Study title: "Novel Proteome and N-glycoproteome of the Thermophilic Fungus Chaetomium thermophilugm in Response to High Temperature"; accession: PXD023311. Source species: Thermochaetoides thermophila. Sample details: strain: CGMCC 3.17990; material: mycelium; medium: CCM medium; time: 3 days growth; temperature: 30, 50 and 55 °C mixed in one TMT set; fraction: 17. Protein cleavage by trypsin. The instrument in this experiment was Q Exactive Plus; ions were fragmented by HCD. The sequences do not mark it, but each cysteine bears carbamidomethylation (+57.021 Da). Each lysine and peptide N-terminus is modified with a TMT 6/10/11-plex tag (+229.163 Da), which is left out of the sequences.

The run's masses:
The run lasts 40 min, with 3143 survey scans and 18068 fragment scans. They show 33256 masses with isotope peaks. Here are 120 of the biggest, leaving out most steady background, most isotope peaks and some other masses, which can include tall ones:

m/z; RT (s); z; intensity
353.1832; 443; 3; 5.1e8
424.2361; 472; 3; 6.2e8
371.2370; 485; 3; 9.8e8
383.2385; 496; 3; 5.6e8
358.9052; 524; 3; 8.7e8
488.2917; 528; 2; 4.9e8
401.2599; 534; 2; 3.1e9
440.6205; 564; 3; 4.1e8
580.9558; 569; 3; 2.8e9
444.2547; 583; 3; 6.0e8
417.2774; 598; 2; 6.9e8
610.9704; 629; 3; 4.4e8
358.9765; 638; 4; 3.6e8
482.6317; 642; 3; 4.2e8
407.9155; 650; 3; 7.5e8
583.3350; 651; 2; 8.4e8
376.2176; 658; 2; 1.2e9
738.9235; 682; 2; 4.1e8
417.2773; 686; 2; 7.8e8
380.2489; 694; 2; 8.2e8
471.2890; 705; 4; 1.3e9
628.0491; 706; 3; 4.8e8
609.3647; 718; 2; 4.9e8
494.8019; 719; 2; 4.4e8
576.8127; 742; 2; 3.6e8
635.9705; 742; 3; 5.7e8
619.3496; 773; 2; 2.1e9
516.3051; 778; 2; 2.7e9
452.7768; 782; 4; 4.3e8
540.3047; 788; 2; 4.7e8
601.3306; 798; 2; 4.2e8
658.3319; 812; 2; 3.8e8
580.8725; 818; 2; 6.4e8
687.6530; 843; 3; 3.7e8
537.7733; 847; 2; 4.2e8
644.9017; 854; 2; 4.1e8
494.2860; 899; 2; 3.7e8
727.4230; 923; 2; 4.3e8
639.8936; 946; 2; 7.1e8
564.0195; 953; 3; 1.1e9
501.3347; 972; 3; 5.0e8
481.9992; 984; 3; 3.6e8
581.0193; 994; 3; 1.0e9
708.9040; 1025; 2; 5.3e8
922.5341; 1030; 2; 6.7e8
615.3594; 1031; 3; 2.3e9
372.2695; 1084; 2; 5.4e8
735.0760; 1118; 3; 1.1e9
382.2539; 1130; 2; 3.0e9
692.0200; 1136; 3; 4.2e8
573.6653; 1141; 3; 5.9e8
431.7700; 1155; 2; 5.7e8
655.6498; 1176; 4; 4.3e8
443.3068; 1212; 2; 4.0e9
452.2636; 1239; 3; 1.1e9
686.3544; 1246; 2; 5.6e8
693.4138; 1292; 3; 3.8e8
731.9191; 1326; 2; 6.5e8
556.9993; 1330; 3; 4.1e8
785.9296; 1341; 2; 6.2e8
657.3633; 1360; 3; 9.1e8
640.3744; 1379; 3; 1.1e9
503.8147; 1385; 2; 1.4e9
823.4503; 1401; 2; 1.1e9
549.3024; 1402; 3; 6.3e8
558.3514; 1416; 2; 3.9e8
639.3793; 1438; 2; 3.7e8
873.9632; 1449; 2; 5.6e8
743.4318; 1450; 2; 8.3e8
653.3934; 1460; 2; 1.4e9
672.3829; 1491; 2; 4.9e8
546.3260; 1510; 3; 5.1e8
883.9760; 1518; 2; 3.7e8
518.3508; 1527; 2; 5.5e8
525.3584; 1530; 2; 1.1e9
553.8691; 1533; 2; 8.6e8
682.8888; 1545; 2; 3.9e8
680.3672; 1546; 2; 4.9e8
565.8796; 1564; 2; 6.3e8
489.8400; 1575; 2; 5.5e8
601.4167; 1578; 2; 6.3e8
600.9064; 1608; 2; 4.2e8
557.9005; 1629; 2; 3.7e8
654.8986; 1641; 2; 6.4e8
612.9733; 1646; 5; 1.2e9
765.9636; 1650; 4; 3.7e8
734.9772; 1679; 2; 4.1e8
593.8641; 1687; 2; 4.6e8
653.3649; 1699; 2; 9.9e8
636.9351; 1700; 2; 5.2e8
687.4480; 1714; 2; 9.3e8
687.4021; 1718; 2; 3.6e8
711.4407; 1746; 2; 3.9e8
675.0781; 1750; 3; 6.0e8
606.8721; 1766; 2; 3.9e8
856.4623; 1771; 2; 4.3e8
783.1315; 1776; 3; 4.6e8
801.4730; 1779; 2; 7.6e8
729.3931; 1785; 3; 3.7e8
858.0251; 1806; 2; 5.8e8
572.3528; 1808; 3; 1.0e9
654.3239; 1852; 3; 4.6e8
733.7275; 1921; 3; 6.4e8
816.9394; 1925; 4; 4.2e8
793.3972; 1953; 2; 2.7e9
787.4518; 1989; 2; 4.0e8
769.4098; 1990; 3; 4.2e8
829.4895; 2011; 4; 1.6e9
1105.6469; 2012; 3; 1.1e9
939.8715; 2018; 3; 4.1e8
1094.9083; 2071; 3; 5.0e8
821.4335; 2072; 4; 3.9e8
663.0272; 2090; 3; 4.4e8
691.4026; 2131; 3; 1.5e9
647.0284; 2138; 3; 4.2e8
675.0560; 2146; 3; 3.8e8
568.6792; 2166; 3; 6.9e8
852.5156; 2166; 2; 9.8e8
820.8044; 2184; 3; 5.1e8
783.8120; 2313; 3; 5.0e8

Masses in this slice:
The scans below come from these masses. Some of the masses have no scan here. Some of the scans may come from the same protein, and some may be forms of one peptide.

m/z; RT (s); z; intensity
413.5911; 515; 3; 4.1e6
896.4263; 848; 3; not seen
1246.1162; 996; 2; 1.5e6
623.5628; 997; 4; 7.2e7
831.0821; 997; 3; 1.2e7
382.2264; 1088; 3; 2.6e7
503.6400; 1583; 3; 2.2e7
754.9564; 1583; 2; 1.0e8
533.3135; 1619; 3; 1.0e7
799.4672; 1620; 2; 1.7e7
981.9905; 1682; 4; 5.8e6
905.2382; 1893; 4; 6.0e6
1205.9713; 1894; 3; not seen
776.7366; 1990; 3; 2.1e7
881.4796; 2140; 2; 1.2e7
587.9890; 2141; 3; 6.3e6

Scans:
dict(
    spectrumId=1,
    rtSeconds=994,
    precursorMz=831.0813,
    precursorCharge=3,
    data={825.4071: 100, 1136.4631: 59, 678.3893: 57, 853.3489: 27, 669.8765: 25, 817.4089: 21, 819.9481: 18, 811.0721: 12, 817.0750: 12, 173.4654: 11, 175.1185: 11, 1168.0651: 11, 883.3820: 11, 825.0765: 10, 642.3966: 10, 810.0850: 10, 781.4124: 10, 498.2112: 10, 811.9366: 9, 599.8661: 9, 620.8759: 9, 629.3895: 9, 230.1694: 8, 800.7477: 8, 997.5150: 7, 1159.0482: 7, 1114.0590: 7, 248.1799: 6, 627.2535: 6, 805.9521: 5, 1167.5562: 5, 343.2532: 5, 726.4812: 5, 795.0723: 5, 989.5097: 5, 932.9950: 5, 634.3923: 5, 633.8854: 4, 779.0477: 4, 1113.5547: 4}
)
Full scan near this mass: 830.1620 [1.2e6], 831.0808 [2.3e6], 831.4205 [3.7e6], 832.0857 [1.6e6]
Interpreted peaks: y1 = 175.1185; y3 = 498.2112; y4 = 627.2535; y6 = 853.3489; y9 = 1136.4631; y15^2 = 883.3820; b1 = 343.2532; b4 = 726.4812; b9^2 = 620.8759; b10^2 = 678.3893; b13^2 = 819.9481; b15^2 = 932.9950; b16^2 = 997.5150; b10-NH3^2 = 669.8765; precursor-H2O^3 = 825.0765; precursor-NH3^3 = 825.4071; whole tag = 230.1694
Matches:
#1 ILNRPGGFRDPGEPEEYCR [fairly high, 90%]

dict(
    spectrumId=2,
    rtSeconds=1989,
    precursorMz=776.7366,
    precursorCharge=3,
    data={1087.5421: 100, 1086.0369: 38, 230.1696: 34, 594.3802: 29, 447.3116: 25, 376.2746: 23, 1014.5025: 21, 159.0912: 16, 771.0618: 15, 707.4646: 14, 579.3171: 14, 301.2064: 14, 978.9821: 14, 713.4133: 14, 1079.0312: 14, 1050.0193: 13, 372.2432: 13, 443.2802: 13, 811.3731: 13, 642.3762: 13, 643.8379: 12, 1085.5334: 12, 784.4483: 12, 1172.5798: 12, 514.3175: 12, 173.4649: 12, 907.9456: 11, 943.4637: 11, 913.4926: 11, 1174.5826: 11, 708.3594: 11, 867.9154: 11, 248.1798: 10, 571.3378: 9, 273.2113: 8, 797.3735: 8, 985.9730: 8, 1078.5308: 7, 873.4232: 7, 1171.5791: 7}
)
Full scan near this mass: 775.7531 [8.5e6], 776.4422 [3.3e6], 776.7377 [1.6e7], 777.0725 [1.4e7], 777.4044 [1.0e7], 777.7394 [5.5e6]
Interpreted peaks: nothing assigned
Matches: unassigned

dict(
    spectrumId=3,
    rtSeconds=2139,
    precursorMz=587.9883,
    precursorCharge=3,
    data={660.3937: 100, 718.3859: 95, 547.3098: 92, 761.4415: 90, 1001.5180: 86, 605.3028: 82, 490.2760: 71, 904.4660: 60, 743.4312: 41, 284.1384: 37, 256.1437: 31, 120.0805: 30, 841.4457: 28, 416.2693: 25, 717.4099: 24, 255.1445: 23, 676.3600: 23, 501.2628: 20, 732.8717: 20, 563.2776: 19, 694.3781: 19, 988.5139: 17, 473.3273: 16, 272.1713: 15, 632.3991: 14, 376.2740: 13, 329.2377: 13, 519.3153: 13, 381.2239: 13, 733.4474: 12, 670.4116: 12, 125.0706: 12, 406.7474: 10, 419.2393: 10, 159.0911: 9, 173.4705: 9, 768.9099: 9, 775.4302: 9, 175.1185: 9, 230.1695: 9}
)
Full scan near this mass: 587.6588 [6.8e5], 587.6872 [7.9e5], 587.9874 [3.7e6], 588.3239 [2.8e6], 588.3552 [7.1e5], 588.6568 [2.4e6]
Interpreted peaks: y1 = 175.1185; y2 = 272.1713; y3 = 419.2393; y4 = 490.2760; y5 = 605.3028; y6 = 718.3859; y7 = 904.4660; y8 = 1001.5180; y8^2 = 501.2628; b1 = 329.2377; b2 = 416.2693; b3 = 547.3098; b4 = 660.3937; b5 = 761.4415; y2-NH3 = 255.1445; b5-H2O = 743.4312; a3 = 519.3153; a4 = 632.3991; a5 = 733.4474; int PW-CO = 256.1437; int PW = 284.1384; immonium F = 120.0805; immonium W = 159.0911; whole tag = 230.1695
Matches:
#1 VSMLTPWLDAFPR [high, 99%]

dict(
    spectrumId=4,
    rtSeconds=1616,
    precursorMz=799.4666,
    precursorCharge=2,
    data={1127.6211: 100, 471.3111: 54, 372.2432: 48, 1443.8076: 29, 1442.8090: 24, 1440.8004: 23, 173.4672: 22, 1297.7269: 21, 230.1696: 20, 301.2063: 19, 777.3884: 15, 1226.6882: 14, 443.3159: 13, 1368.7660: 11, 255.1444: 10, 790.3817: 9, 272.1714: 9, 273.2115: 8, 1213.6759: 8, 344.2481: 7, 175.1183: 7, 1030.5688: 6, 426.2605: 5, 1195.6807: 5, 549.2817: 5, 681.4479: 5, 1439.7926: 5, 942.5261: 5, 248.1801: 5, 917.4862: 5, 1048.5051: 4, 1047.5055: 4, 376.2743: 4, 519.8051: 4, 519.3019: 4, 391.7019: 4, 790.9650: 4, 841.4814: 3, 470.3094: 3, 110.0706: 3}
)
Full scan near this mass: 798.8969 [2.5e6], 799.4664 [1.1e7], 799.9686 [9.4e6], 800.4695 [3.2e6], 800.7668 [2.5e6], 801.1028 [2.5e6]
Interpreted peaks: y1 = 175.1183; y2 = 272.1714; y8 = 917.4862; y9 = 1030.5688; y10 = 1127.6211; y11 = 1226.6882; y12 = 1297.7269; b1 = 301.2063; b2 = 372.2432; b3 = 471.3111; b5 = 681.4479; b6 = 841.4814; b7 = 942.5261; b10 = 1213.6759; y2-NH3 = 255.1444; a1 = 273.2115; a2 = 344.2481; a3 = 443.3159; whole tag = 230.1696
Matches:
#1 AAVPLCTLASIPR [high, 99%]

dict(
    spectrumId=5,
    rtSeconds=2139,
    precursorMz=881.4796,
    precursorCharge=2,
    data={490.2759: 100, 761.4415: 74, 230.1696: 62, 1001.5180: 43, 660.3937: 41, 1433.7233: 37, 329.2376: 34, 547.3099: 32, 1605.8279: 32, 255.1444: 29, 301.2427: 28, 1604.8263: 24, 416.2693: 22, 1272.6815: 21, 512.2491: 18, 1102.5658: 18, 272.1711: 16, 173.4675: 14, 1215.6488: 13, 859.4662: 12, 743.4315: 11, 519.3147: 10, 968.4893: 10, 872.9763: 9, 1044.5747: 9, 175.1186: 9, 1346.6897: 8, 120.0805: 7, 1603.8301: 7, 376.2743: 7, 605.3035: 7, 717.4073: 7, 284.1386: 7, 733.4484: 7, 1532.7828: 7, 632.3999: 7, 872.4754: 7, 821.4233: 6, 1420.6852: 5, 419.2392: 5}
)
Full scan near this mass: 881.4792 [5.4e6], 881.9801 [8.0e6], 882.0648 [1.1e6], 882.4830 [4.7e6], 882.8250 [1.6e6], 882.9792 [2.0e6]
Same neutral mass as scan 3, in a different charge state and at about the same time. Shared peaks include scan 3's b4, b5, y1, y2, y3, y4, y5 and y8.
Interpreted peaks: y1 = 175.1186; y2 = 272.1711; y3 = 419.2392; y4 = 490.2759; y5 = 605.3035; y8 = 1001.5180; y9 = 1102.5658; y10 = 1215.6488; y11 = 1346.6897; y12 = 1433.7233; b1 = 329.2376; b2 = 416.2693; b3 = 547.3099; b4 = 660.3937; b5 = 761.4415; b7 = 1044.5747; b9 = 1272.6815; y2-NH3 = 255.1444; b5-H2O = 743.4315; a1 = 301.2427; a3 = 519.3147; a4 = 632.3999; a5 = 733.4484; precursor-H2O^2 = 872.4754; int PW = 284.1386; int PWLD = 512.2491; immonium F = 120.0805; whole tag = 230.1696; precursor-H2O^2 iso1 = 872.9763
Matches:
#1 VSMLTPWLDAFPR [high, 99%]

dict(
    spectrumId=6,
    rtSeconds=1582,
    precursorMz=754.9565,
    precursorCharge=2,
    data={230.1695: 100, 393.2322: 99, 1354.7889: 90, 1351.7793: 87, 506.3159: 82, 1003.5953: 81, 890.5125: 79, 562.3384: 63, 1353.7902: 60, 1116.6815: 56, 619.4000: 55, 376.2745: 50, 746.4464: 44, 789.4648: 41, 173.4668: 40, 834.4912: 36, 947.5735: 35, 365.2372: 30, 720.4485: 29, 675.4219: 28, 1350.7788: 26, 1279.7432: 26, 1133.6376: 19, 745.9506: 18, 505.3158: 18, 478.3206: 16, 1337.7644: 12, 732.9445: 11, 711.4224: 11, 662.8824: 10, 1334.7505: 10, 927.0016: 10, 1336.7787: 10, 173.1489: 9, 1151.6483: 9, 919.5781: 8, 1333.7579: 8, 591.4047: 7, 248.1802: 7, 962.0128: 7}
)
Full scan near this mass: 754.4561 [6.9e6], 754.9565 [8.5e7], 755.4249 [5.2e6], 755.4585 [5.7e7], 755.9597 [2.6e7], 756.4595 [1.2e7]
Interpreted peaks: y1 = 376.2745; y2 = 505.3158; y3 = 562.3384; y4 = 675.4219; y5 = 789.4648; y6 = 890.5125; y7 = 1003.5953; y8 = 1116.6815; b1 = 393.2322; b2 = 506.3159; b3 = 619.4000; b4 = 720.4485; b5 = 834.4912; b6 = 947.5735; b8 = 1133.6376; a1 = 365.2372; a2 = 478.3206; a3 = 591.4047; a6 = 919.5781; precursor-H2O^2 = 745.9506; precursor-NH3^2 = 746.4464; whole tag = 230.1695
Matches:
#1 YILTNLGEK [high, 99%]

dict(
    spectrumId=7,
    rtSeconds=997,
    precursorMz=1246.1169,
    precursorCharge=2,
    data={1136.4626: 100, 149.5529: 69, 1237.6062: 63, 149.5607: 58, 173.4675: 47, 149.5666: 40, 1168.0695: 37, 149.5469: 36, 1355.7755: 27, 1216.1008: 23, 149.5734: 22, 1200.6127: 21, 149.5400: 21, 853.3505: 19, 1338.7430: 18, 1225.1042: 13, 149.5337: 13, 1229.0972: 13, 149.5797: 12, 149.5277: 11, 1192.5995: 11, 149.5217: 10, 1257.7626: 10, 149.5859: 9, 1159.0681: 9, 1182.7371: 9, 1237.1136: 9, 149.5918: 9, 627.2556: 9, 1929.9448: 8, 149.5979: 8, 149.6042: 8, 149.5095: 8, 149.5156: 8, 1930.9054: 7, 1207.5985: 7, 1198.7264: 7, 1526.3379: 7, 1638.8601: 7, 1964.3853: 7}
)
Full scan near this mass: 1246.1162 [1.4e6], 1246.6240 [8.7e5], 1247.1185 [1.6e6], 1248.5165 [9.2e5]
The same neutral mass as scan 1, at another charge and at about the same time. Recurring here: scan 1's y4, y6 and y9.
Interpreted peaks: y4 = 627.2556; y6 = 853.3505; y9 = 1136.4626; b10 = 1355.7755; b18^2 = 1159.0681; b10-NH3 = 1338.7430; precursor-H2O^2 = 1237.1136; precursor-NH3^2 = 1237.6062
Matches:
#1 ILNRPGGFRDPGEPEEYCR [low, 60%]

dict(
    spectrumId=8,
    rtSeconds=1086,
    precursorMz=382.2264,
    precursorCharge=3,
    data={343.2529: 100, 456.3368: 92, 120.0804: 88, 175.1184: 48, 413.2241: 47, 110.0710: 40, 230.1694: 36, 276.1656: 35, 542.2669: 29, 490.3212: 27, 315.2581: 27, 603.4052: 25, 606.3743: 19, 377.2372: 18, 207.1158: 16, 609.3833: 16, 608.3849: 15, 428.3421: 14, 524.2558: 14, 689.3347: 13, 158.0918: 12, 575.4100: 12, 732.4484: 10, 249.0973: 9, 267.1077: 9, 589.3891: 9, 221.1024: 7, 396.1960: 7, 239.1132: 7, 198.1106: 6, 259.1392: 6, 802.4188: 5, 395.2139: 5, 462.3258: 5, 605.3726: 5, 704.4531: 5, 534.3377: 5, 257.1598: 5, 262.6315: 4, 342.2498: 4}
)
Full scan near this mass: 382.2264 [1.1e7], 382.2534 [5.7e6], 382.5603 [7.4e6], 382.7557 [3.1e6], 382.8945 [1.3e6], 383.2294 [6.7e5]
Interpreted peaks: y1 = 175.1184; y2 = 276.1656; y3 = 413.2241; y3^2 = 207.1158; y4 = 542.2669; y5 = 689.3347; y6 = 802.4188; b1 = 343.2529; b2 = 456.3368; b3 = 603.4052; b4 = 732.4484; y1-NH3 = 158.0918; y2-NH3 = 259.1392; y3-H2O = 395.2139; y3-NH3 = 396.1960; y3-H2O^2 = 198.1106; y4-H2O = 524.2558; y4-H2O^2 = 262.6315; a1 = 315.2581; a2 = 428.3421; a3 = 575.4100; a4 = 704.4531; int HT-H2O = 221.1024; int HT = 239.1132; int EH-H2O = 249.0973; int EH = 267.1077; immonium H = 110.0710; immonium F = 120.0804; whole tag = 230.1694
Matches:
#1 LLFEHTR [high, 99%]

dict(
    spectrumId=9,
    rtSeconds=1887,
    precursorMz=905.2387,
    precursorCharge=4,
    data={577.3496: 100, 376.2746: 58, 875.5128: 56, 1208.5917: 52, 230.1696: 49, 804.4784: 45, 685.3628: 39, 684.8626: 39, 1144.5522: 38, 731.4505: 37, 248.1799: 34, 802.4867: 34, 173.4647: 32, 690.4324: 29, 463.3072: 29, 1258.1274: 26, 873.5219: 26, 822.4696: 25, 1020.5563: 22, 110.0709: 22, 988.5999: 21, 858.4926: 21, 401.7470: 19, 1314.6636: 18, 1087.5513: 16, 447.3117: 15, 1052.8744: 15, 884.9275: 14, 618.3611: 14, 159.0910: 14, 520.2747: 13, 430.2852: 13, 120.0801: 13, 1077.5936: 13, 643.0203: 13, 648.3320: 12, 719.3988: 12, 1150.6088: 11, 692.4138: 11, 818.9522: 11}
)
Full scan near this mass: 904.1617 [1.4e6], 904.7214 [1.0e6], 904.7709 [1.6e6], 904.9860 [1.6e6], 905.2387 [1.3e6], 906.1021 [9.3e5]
Interpreted peaks: y1 = 376.2746; y2 = 463.3072; y3 = 577.3496; y4 = 690.4324; y5 = 804.4784; y6 = 875.5128; y7 = 988.5999; b2 = 430.2852; b4 = 618.3611; b5 = 731.4505; b6 = 802.4867; b7 = 873.5219; b15^2 = 884.9275; b20^2 = 1144.5522; b21^2 = 1208.5917; b22^2 = 1258.1274; b23^2 = 1314.6636; y6-NH3 = 858.4926; int PPPID = 520.2747; int PPPIDQ = 648.3320; immonium H = 110.0709; whole tag = 230.1696
Matches:
#1 SISTLAAQDDDADVHPPPIDQVLIANINSK picked at isotope +2 [high, 99%]

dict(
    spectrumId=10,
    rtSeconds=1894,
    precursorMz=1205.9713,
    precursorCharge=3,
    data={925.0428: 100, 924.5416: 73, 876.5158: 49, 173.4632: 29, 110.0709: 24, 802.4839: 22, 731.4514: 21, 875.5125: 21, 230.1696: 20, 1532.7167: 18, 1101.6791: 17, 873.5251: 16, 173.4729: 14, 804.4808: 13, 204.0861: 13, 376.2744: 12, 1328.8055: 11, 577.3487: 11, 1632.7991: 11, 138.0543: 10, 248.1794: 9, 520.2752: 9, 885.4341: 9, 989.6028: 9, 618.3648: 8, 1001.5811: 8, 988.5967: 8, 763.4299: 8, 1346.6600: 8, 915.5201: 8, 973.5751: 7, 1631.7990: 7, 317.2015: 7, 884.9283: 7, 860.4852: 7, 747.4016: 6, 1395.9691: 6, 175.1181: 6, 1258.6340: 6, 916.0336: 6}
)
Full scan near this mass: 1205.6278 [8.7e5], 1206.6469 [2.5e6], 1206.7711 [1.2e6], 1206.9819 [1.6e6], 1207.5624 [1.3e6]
Interpreted peaks: y1 = 376.2744; y3 = 577.3487; y5 = 804.4808; y6 = 875.5125; y7 = 988.5967; y8 = 1101.6791; y10 = 1328.8055; y15^2 = 924.5416; b1 = 317.2015; b4 = 618.3648; b5 = 731.4514; b6 = 802.4839; b7 = 873.5251; b8 = 1001.5811; b11 = 1346.6600; b13 = 1532.7167; b14 = 1631.7990; b15^2 = 884.9283; y15-NH3^2 = 916.0336; int PPPID = 520.2752; immonium H = 110.0709; whole tag = 230.1696; b15^2 iso1 = 885.4341; y15^2 iso1 = 925.0428; y7 iso1 = 989.6028; b14 iso1 = 1632.7991
Matches:
#1 SISTLAAQDDDADVHPPPIDQVLIANINSK [fairly high, 90%]

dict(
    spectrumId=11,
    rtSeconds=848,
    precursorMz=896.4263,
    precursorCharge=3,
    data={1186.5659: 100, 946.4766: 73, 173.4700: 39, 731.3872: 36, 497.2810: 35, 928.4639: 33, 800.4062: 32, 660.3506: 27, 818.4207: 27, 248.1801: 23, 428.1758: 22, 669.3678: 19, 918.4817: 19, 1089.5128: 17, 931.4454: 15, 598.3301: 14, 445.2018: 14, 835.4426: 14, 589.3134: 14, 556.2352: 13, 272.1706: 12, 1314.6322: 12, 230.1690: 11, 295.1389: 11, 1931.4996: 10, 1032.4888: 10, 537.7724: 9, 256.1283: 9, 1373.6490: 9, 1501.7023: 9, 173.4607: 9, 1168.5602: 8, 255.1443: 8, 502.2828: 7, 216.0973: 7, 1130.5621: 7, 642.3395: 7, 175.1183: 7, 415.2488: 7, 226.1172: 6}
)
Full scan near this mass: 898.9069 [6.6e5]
Interpreted peaks: y1 = 175.1183; y2 = 272.1706; y4 = 497.2810; y5 = 598.3301; y6 = 669.3678; y7 = 800.4062; y8 = 931.4454; y9 = 1032.4888; y10 = 1089.5128; y11 = 1186.5659; y12 = 1314.6322; b2 = 415.2488; b3 = 502.2828; b4 = 589.3134; b5 = 660.3506; b6 = 731.3872; b7 = 818.4207; b8 = 946.4766; b10 = 1130.5621; b12 = 1373.6490; b13 = 1501.7023; y2-NH3 = 255.1443; y11-H2O = 1168.5602; b5-H2O = 642.3395; b8-H2O = 928.4639; a8 = 918.4817; int SQ = 216.0973; int QP = 226.1172; int PGT = 256.1283; int PSQD = 428.1758; int PSQDQ = 556.2352; whole tag = 230.1690
Matches:
#1 NASSAASQPSQDQPGTMMATPQPR [high, 99%]

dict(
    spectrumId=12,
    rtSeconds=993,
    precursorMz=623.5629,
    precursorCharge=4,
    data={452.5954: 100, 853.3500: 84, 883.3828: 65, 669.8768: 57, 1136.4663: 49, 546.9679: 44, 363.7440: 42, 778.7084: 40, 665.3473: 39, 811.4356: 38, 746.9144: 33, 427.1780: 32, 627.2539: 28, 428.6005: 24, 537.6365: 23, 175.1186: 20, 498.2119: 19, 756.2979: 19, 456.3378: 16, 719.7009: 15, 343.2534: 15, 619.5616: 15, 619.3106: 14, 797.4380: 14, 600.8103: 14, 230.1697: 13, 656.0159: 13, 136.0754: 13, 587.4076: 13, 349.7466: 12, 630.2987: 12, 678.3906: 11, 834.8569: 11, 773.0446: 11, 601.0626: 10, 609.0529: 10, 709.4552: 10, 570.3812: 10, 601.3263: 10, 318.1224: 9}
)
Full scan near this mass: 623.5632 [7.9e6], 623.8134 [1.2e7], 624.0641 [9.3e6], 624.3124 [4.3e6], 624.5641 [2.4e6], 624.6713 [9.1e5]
The same neutral mass as scan 1, in a different charge state and at about the same time. Shared peaks include scan 1's b1, b10^2, y1, y3, y4, y6, y9 and y15^2.
Interpreted peaks: y1 = 175.1186; y3 = 498.2119; y4 = 627.2539; y5 = 756.2979; y6 = 853.3500; y6^2 = 427.1780; y9 = 1136.4663; y14^2 = 834.8569; y15^2 = 883.3828; b1 = 343.2534; b2 = 456.3378; b3 = 570.3812; b4^2 = 363.7440; b10^2 = 678.3906; b10^3 = 452.5954; b13^3 = 546.9679; b16^3 = 665.3473; b17^3 = 719.7009; b18^3 = 773.0446; y2-NH3 = 318.1224; b4-NH3 = 709.4552; b10-NH3^2 = 669.8768; b12-NH3^2 = 746.9144; b13-NH3^2 = 811.4356; precursor-NH3^4 = 619.3106; int PGGFRD = 630.2987; immonium Y = 136.0754; whole tag = 230.1697; precursor-NH3^4 iso1 = 619.5616
Matches:
#1 ILNRPGGFRDPGEPEEYCR [high, 99%]

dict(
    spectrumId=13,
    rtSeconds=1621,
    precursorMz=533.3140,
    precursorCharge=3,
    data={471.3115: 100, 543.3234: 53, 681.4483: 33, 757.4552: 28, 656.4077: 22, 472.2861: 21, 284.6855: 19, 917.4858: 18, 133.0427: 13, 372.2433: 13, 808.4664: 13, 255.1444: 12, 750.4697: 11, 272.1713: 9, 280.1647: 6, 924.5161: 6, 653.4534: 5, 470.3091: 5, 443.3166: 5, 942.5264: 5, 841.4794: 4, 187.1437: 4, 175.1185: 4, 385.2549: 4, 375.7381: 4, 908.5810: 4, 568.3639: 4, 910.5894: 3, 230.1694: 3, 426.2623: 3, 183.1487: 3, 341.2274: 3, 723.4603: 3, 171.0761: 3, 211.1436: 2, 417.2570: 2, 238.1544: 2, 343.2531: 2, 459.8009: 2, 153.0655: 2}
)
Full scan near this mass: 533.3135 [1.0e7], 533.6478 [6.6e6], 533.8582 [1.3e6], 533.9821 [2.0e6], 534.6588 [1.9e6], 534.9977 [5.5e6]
The same neutral mass as scan 4, at another charge and at about the same time. The peaks in common include scan 4's b2, b3, b5, b6, b7, y1, y2 and y8.
Interpreted peaks: y1 = 175.1185; y2 = 272.1713; y3 = 385.2549; y4 = 472.2861; y5 = 543.3234; y6 = 656.4077; y7 = 757.4552; y8 = 917.4858; b2 = 372.2433; b3 = 471.3115; b4 = 568.3639; b5 = 681.4483; b6 = 841.4794; b7 = 942.5264; y2-NH3 = 255.1444; b7-H2O = 924.5161; a3 = 443.3166; a5 = 653.4534; int PL-CO = 183.1487; int PL = 211.1436; immonium C(cam) = 133.0427; whole tag = 230.1694
Matches:
#1 AAVPLCTLASIPR [high, 99%]

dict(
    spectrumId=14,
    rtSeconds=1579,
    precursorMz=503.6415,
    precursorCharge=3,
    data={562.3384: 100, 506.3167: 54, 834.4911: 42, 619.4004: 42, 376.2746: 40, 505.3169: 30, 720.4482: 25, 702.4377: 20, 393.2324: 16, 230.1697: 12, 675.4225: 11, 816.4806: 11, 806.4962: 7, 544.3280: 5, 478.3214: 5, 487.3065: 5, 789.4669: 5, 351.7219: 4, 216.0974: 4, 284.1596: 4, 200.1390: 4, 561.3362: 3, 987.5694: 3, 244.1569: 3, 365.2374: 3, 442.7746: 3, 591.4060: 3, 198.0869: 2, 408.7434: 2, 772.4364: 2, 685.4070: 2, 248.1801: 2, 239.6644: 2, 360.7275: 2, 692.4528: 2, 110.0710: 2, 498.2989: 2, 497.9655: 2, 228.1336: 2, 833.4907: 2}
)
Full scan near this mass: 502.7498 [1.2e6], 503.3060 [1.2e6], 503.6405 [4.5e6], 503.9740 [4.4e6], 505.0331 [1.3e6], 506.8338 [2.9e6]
The same neutral mass as scan 6, in a different charge state and at about the same time. Recurring here: scan 6's b3, b4, b5, y1, y2, y3, y4 and y5.
Interpreted peaks: y1 = 376.2746; y2 = 505.3169; y3 = 562.3384; y4 = 675.4225; y5 = 789.4669; b1 = 393.2324; b2 = 506.3167; b3 = 619.4004; b4 = 720.4482; b5 = 834.4911; y2-H2O = 487.3065; y2-H2O^2 = 244.1569; y3-H2O = 544.3280; y5-NH3 = 772.4364; b4-H2O = 702.4377; b5-H2O = 816.4806; b7-NH3 = 987.5694; a1 = 365.2374; a2 = 478.3214; a3 = 591.4060; a4 = 692.4528; a5 = 806.4962; precursor-NH3^3 = 497.9655; int TN-H2O = 198.0869; int NL-CO = 200.1390; int TN = 216.0974; int NL = 228.1336; whole tag = 230.1697; precursor-NH3^3 iso1 = 498.2989
Matches:
#1 YILTNLGEK [high, 99%]

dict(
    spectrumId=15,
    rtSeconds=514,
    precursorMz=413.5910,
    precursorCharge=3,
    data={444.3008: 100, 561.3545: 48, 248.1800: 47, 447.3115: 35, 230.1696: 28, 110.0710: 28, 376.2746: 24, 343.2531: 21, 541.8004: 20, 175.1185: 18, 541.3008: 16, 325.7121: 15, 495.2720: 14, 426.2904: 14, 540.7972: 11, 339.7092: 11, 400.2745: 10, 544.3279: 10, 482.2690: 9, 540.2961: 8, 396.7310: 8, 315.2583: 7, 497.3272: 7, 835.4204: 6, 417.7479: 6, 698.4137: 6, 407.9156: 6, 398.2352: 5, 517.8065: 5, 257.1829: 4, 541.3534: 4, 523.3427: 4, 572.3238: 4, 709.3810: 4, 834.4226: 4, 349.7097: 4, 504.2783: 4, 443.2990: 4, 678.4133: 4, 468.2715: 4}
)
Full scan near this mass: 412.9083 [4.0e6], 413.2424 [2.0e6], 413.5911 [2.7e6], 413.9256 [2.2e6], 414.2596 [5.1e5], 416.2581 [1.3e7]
Interpreted peaks: y1 = 376.2746; y2 = 447.3115; y3 = 561.3545; y4 = 698.4137; y4^2 = 349.7097; y5^2 = 398.2352; b1 = 343.2531; b2 = 444.3008; b3 = 541.3534; b4 = 678.4133; b4^2 = 339.7092; b5^2 = 396.7310; y3-NH3 = 544.3279; b2-H2O = 426.2904; b3-H2O = 523.3427; a1 = 315.2583; precursor-NH3^3 = 407.9156; immonium H = 110.0710; whole tag = 230.1696
Matches:
#1 ITPHNAK [high, 99%]

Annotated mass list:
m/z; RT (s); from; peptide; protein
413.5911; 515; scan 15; ITPHNAK; NEDD8-activating enzyme E1 catalytic subunit (G0SCF8)
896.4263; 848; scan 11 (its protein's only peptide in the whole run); NASSAASQPSQDQPGTMMATPQPR; Uncharacterized protein (G0SDL9) (rests on one peptide)
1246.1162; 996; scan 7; ILNRPGGFRDPGEPEEYCR (uncertain); Calmodulin (G0S7L0), if the peptide is right
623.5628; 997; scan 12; ILNRPGGFRDPGEPEEYCR; Calmodulin (G0S7L0)
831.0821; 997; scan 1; ILNRPGGFRDPGEPEEYCR; Calmodulin (G0S7L0)
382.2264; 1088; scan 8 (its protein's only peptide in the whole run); LLFEHTR; Uncharacterized protein (G0RZI0) (rests on one peptide)
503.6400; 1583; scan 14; YILTNLGEK; Calmodulin (G0S7L0)
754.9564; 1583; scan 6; YILTNLGEK; Calmodulin (G0S7L0)
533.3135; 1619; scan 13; AAVPLCTLASIPR; NEDD8-activating enzyme E1 catalytic subunit (G0SCF8)
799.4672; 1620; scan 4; AAVPLCTLASIPR; NEDD8-activating enzyme E1 catalytic subunit (G0SCF8)
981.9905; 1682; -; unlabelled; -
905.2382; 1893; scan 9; SISTLAAQDDDADVHPPPIDQVLIANINSK picked at isotope +2; [acyl-carrier-protein] S-malonyltransferase (G0S9A1)
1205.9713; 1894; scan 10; SISTLAAQDDDADVHPPPIDQVLIANINSK; [acyl-carrier-protein] S-malonyltransferase (G0S9A1)
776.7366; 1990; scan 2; unlabelled; -
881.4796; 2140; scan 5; VSMLTPWLDAFPR; [acyl-carrier-protein] S-malonyltransferase (G0S9A1)
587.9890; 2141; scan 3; VSMLTPWLDAFPR; [acyl-carrier-protein] S-malonyltransferase (G0S9A1)

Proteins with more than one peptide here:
- Scans 1, 6, 12 and 14: 2 peptides of Calmodulin (CTHT_0036700, G0S7L0, Chaetomium thermophilum). These scans cover residues 61-79 and 99-107 of its 139 residues. Scan 7 may belong here too.
- Scans 3, 5, 9 and 10: 2 peptides of [acyl-carrier-protein] S-malonyltransferase (CTHT_0045090, G0S9A1, Chaetomium thermophilum). These scans cover residues 68-80 and 221-250 of its 431 residues.
- Scans 4, 13 and 15: 2 peptides of NEDD8-activating enzyme E1 catalytic subunit (CTHT_0057060, G0SCF8, Chaetomium thermophilum). These scans cover residues 117-123 and 204-216 of its 438 residues.